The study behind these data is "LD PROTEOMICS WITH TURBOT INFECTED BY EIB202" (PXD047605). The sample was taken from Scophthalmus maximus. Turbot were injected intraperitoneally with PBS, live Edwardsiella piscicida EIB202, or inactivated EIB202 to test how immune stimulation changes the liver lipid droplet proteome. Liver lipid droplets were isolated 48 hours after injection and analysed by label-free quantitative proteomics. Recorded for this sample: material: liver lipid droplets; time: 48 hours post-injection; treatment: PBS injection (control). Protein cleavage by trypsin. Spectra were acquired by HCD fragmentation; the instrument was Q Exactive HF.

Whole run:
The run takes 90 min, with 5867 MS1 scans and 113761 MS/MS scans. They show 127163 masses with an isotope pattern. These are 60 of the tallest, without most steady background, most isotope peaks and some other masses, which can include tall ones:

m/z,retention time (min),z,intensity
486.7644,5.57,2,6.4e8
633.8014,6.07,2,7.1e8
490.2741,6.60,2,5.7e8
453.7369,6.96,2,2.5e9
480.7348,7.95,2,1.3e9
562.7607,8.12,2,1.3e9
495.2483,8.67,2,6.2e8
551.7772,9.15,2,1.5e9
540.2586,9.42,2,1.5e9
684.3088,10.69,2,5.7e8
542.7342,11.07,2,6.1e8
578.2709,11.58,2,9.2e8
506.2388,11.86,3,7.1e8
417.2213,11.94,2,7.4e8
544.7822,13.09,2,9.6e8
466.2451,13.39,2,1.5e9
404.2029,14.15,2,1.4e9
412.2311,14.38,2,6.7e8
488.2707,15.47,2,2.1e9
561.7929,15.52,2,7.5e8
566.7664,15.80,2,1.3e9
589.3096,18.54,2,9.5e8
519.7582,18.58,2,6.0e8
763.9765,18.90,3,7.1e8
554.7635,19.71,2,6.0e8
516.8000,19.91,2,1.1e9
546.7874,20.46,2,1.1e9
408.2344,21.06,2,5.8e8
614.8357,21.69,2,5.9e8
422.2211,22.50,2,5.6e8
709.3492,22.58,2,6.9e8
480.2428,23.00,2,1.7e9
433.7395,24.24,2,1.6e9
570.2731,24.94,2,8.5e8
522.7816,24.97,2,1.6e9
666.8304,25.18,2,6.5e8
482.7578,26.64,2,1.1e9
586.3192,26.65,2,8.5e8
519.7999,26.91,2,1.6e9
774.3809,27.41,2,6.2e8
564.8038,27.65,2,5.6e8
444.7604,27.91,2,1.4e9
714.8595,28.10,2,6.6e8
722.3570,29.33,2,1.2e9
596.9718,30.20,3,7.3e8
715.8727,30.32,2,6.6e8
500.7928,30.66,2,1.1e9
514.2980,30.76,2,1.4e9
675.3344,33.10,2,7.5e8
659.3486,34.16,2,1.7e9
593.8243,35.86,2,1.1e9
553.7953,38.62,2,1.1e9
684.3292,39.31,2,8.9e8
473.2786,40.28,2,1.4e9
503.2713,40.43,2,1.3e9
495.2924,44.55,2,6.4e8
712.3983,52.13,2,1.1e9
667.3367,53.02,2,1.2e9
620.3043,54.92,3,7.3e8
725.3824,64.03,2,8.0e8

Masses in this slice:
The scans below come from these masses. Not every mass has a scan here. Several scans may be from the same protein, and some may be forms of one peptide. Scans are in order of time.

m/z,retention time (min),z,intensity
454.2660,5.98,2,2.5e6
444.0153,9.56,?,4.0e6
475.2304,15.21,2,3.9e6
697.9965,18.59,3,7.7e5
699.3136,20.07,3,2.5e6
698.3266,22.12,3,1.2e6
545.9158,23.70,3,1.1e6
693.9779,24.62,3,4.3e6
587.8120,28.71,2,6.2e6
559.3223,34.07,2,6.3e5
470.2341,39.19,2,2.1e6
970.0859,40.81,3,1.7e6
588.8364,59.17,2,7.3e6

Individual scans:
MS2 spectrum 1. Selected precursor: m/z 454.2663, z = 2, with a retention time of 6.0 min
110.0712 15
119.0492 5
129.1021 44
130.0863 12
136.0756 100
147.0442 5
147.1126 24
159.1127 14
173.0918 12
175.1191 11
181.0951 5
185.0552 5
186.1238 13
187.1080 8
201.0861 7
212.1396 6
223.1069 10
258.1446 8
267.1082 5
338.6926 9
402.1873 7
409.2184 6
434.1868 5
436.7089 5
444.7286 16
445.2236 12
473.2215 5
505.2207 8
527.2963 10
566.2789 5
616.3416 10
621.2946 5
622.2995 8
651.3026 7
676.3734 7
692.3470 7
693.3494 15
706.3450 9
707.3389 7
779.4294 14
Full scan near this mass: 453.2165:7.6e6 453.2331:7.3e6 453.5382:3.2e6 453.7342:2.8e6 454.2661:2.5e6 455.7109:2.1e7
Potential peptides:
1. KYEIVQK (probable, 90%)
Labelled peaks: 129.1021 y1-H2O, 130.0863 y1-NH3, 136.0756 imm. Y, 147.1126 y1, 258.1446 y2-NH3, 616.3416 b5-NH3, 779.4294 y6

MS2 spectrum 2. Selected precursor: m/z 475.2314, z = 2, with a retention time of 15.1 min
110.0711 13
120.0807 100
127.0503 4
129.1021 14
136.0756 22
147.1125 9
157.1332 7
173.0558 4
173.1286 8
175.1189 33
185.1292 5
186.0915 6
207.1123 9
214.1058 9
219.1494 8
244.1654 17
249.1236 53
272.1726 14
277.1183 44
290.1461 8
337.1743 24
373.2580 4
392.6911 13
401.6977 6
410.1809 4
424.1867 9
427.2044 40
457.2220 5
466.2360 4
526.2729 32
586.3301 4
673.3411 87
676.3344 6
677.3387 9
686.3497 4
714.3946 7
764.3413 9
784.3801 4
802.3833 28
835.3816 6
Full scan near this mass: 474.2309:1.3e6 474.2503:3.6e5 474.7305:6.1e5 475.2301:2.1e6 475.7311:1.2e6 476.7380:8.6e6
Potential peptides:
1. FEFVHDR (confident, 99%)
Labelled peaks: 110.0711 imm. H, 120.0807 imm. F, 175.1189 y1, 249.1236 a2, 277.1183 b2, 290.1461 y2, 337.1743 y5++, 392.6911 y6-H2O++, 401.6977 y6++, 410.1809 y3-NH3, 424.1867 b3, 427.2044 y3, 526.2729 y4, 673.3411 y5, 784.3801 y6-H2O, 802.3833 y6

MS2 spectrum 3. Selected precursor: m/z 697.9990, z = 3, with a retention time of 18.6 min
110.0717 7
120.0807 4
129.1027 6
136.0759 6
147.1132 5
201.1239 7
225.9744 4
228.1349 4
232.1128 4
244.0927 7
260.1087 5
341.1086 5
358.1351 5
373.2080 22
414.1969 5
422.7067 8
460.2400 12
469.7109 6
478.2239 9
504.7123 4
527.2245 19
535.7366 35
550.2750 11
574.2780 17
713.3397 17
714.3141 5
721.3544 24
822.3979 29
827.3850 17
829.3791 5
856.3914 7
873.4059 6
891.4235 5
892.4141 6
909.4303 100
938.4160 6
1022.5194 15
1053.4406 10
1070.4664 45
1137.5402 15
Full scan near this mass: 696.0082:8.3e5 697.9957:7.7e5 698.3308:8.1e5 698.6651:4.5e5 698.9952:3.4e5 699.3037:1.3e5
Potential peptides:
1. LNNHAYNQDISTFNSPEK (confident, 99%)
Labelled peaks: 110.0717 imm. H, 120.0807 imm. F, 129.1027 y1-H2O, 136.0759 imm. Y, 147.1132 y1, 201.1239 internal IS, 228.1349 b2, 244.0927 internal QD, 358.1351 internal NQD, 373.2080 y3, 414.1969 b7++, 460.2400 y4, 469.7109 b8-NH3++, 478.2239 b8++, 527.2245 b9-NH3++, 535.7366 b9++, 550.2750 b5, 574.2780 y5, 713.3397 b6, 721.3544 y6, 822.3979 y7, 827.3850 b7, 891.4235 y8-H2O, 892.4141 y8-NH3, 909.4303 y8, 938.4160 b8-NH3, 1022.5194 y9, 1053.4406 b9-NH3, 1070.4664 b9, 1137.5402 y10

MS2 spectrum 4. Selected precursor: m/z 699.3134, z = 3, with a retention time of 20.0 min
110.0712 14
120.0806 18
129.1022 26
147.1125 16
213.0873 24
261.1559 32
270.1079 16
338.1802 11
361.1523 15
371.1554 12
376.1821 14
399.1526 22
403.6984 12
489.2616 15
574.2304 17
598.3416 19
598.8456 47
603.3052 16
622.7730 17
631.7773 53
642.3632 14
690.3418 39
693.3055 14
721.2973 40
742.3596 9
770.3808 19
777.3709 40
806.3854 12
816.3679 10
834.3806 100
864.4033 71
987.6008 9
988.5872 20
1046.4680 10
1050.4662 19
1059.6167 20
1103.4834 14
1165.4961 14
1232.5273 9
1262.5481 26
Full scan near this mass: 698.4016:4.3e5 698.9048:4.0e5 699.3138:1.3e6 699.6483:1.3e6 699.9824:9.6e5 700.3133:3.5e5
Potential peptides:
1. M[Oxidation]STTHFLPDGESSSNLDNK (confident, 99%)
Labelled peaks: 110.0712 imm. H, 120.0806 imm. F, 129.1022 y1-H2O, 147.1125 y1, 213.0873 internal PD, 261.1559 y2, 270.1079 internal PDG, 361.1523 b6++, 376.1821 y3, 399.1526 internal PDGE, 489.2616 y4, 574.2304 b5, 603.3052 y5, 622.7730 y12-H2O++, 631.7773 y12++, 690.3418 y6, 693.3055 parent-H2O+++, 721.2973 b6, 770.3808 b7-CH4SO, 777.3709 y7, 806.3854 a7, 816.3679 b7-H2O, 834.3806 b7, 864.4033 y8, 1046.4680 b9, 1050.4662 y10, 1103.4834 b10, 1165.4961 y11, 1232.5273 b11, 1262.5481 y12

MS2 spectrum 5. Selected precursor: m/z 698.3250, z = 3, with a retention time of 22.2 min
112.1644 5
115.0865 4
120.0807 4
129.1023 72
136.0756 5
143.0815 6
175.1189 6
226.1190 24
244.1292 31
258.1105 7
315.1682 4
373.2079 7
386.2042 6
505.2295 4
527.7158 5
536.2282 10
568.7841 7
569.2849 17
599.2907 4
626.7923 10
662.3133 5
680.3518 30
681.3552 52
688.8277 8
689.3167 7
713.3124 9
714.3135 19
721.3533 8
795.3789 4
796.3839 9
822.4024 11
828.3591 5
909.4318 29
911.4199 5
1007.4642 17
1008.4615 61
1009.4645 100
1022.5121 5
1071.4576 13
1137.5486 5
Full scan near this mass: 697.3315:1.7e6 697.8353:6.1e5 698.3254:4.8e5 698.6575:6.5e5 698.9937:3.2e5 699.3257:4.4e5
Potential peptides:
1. LN[Deamidated]NHAYNQDISTFNSPEK (possible, 45%)
2. LNN[Deamidated]HAYNQDISTFNSPEK (possible, 40%)
The fragments leave the site open.
Labelled peaks (best match): 120.0807 imm. F, 129.1023 y1-H2O, 136.0756 imm. Y, 315.1682 a3, 373.2079 y3, 527.7158 b9-NH3++, 536.2282 b9++, 569.2849 y10++, 714.3135 b6, 721.3533 y6, 822.4024 y7, 828.3591 b7, 909.4318 y8, 1022.5121 y9, 1071.4576 b9, 1137.5486 y10

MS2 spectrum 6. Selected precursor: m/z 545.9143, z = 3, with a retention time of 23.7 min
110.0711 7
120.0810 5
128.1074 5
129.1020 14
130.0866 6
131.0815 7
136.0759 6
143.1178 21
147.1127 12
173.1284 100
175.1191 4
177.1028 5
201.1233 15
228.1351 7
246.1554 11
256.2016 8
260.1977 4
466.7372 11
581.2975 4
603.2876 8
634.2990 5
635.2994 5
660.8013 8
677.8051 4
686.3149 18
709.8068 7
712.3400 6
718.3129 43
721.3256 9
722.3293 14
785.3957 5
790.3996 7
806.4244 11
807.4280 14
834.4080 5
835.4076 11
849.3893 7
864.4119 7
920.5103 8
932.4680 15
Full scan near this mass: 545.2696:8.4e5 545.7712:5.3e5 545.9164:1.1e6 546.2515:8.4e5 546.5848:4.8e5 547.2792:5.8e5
Potential peptides:
1. SIDDLNEHMSSM[Oxidation]LK (probable, 95%)
2. SIDDLNEHM[Oxidation]SSMLK (unlikely, 5%)
The fragments leave the site open.
Labelled peaks (best match): 110.0711 imm. H, 129.1020 y1-H2O, 130.0866 y1-NH3, 147.1127 y1, 173.1284 a2, 201.1233 b2, 228.1351 internal LN, 260.1977 y2, 581.2975 y5, 603.2876 y10++, 660.8013 y11++, 686.3149 y12-CH4SO++, 709.8068 y12-NH3++, 712.3400 y6, 718.3129 y12++, 785.3957 y7-CH4SO, 849.3893 y7

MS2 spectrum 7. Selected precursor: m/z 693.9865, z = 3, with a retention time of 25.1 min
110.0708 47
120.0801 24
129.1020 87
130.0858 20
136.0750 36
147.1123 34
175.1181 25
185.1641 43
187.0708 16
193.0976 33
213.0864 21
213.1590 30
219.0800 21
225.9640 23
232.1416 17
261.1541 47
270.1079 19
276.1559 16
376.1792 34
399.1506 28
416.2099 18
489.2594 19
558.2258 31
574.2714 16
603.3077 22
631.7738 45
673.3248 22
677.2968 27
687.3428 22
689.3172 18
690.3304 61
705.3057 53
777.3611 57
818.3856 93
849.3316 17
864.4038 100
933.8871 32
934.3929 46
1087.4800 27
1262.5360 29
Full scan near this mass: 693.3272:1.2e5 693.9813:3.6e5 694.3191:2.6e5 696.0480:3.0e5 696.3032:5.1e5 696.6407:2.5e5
Relative to scan 4, the neutral mass is about 15.98 Da lighter. The peaks in common include scan 4's y3, y4, y5, y6, y7, y8, y12 and y12++. Moved by the same mass: that scan's b6 to 705.3057, b7 to 818.3856, b10 to 1087.4800.
Potential peptides:
1. MSTTHFLPDGESSSNLDNK (probable, 90%)
Labelled peaks: 110.0708 imm. H, 120.0801 imm. F, 129.1020 y1-H2O, 130.0858 y1-NH3, 147.1123 y1, 187.0708 internal GE, 213.0864 internal PD, 219.0800 b2, 261.1541 y2, 270.1079 internal PDG, 376.1792 y3, 399.1506 internal PDGE, 489.2594 y4, 558.2258 b5, 603.3077 y5, 631.7738 y12++, 673.3248 y6-NH3, 690.3304 y6, 705.3057 b6, 777.3611 y7, 818.3856 b7, 864.4038 y8, 1087.4800 b10, 1262.5360 y12

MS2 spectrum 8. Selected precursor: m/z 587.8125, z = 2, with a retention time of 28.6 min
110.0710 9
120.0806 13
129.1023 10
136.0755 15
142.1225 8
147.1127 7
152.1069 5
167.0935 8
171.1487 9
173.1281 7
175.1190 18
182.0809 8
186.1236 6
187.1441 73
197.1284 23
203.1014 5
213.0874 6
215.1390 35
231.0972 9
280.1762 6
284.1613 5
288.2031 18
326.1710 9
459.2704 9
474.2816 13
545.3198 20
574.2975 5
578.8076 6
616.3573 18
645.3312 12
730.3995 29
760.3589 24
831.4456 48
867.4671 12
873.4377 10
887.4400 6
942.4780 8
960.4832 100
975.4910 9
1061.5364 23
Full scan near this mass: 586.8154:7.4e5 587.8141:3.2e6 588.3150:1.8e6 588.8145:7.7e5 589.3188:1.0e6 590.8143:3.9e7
Potential peptides:
1. LTETNAAWLR (confident, 99%)
Labelled peaks: 175.1190 y1, 187.1441 a2, 197.1284 b2-H2O, 203.1014 internal TE-CO, 213.0874 internal TE-H2O, 215.1390 b2, 231.0972 internal TE, 288.2031 y2, 326.1710 b3-H2O, 474.2816 y3, 545.3198 y4, 578.8076 parent-H2O++, 616.3573 y5, 730.3995 y6, 831.4456 y7, 942.4780 y8-H2O, 960.4832 y8, 1061.5364 y9

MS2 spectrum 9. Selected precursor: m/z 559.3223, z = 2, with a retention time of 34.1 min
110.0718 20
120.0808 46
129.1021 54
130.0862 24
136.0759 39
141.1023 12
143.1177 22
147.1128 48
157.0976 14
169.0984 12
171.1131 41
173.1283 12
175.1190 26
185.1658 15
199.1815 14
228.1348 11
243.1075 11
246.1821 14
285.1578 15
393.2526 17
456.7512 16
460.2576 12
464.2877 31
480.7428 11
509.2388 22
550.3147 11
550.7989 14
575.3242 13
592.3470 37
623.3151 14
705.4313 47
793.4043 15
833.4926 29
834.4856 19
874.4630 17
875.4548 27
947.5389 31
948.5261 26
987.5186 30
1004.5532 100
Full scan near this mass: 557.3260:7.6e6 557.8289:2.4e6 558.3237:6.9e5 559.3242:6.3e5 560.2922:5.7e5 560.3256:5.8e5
Potential peptides:
1. IGNQLQAFVK (confident, 99%)
Labelled peaks: 120.0808 imm. F, 129.1021 y1-H2O, 130.0862 y1-NH3, 143.1177 a2, 147.1128 y1, 171.1131 b2, 243.1075 internal NQ, 246.1821 y2, 285.1578 b3, 393.2526 y3, 460.2576 internal LQAF, 464.2877 y4, 550.3147 parent-H2O++, 575.3242 y5-NH3, 592.3470 y5, 705.4313 y6, 833.4926 y7, 947.5389 y8, 987.5186 y9-NH3, 1004.5532 y9

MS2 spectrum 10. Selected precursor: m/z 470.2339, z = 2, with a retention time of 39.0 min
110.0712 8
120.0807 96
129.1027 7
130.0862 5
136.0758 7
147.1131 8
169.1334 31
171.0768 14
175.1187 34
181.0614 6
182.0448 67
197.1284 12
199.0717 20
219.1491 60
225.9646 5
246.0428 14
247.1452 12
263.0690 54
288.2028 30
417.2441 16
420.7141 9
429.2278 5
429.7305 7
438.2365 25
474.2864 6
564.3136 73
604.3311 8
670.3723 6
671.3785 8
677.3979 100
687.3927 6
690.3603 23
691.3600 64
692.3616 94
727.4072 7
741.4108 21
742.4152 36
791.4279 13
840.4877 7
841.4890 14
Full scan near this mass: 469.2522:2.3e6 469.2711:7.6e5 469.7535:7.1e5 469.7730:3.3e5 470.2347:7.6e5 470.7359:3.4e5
Potential peptides:
1. DM[Oxidation]LFEIR (confident, 99%)
Labelled peaks: 120.0807 imm. F, 175.1187 y1, 199.0717 b2-CH4SO, 263.0690 b2, 288.2028 y2, 417.2441 y3, 438.2365 parent-CH4SO++, 564.3136 y4, 677.3979 y5

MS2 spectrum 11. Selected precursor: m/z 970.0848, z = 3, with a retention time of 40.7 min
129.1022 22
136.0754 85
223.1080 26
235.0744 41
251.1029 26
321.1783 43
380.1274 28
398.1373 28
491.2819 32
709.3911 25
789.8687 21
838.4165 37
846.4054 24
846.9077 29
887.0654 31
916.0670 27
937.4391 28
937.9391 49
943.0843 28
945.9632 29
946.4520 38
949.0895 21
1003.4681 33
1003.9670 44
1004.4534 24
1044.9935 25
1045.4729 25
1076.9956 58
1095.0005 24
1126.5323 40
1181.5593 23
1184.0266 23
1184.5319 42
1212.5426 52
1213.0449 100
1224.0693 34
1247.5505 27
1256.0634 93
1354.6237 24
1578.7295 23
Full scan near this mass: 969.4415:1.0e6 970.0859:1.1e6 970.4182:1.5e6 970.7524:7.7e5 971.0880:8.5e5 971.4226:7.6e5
Potential peptides:
1. YSM[Oxidation]SGDVM[Oxidation]DAQLSHNC[Carbamidomethyl]ELEFAGLSSK (confident, 99%)
Labelled peaks: 129.1022 y1-H2O, 136.0754 imm. Y, 223.1080 a2, 235.0744 internal SM[Oxidation], 251.1029 b2, 321.1783 y3, 380.1274 b3-H2O, 398.1373 b3, 491.2819 y5, 709.3911 y7, 789.8687 y14++, 838.4165 y8, 846.4054 y15++, 846.9077 y15++ 13C, 937.4391 y17-NH3++, 937.9391 y17-NH3++ 13C, 945.9632 y17++, 1003.4681 y18++, 1003.9670 y18++ 13C, 1044.9935 y19-CH4SO++, 1076.9956 y19++, 1126.5323 y20++, 1184.0266 y21++, 1184.5319 y21++ 13C, 1212.5426 y22++, 1213.0449 y22++ 13C, 1224.0693 y23-CH4SO++, 1247.5505 y23-NH3++, 1256.0634 y23++, 1354.6237 y12, 1578.7295 y14

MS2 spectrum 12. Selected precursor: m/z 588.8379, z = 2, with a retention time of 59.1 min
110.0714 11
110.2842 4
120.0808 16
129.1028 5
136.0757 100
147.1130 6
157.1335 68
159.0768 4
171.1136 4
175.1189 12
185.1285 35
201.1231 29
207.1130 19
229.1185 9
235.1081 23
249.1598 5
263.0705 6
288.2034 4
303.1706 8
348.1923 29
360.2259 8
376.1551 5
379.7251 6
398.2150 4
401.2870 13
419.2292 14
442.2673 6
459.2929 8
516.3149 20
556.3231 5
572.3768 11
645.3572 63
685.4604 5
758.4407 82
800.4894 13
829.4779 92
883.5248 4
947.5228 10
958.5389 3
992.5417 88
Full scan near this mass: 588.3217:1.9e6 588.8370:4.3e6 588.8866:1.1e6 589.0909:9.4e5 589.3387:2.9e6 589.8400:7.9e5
Potential peptides:
1. ALYAIEDIIR (confident, 99%)
Labelled peaks: 136.0757 imm. Y, 157.1335 a2, 175.1189 y1, 185.1285 b2, 207.1130 internal YA-CO, 235.1081 internal YA, 288.2034 y2, 348.1923 b3, 379.7251 y6++, 401.2870 y3, 419.2292 b4, 516.3149 y4, 645.3572 y5, 758.4407 y6, 829.4779 y7, 992.5417 y8
Probable second peptide in the scan: DLM[Oxidation]DLLVNVK/2 at m/z 588.32, with 147.1130 y1, 229.1185 b2, 360.2259 y3, 376.1551 b3, 459.2929 y4, 572.3768 y5, 685.4604 y6, 800.4894 y7, 947.5228 y8

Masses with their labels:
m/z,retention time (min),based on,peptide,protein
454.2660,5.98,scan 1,KYEIVQK,apoba
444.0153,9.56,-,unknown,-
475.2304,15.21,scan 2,FEFVHDR,apoba
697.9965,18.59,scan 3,LNNHAYNQDISTFNSPEK,apoba
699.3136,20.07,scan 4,M[Oxidation]STTHFLPDGESSSNLDNK,apoba
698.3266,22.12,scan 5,LN[Deamidated]NHAYNQDISTFNSPEK (site uncertain),apoba
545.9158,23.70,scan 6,SIDDLNEHMSSM[Oxidation]LK (site uncertain),apoba
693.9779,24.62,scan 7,MSTTHFLPDGESSSNLDNK,apoba
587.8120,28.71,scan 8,LTETNAAWLR,apoba
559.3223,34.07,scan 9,IGNQLQAFVK,apoba
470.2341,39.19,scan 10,DM[Oxidation]LFEIR,apoba
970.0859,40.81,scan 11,YSM[Oxidation]SGDVM[Oxidation]DAQLSHNC[Carbamidomethyl]ELEFAGLSSK,apoba
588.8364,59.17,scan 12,ALYAIEDIIR,apoba

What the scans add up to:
- Scans 1, 2, 3, 4, 5, 6, 7, 8, 9, 10, 11 and 12: 10 peptides of Vitellogenin domain-containing protein (apoba, A0A8D3CAT6). These scans cover residues 1825-1850, 1920-1938, 1958-1975, 2158-2177, 2184-2193, 2207-2213, 2329-2335, 2355-2368 and 2399-2405 of its 4376 residues.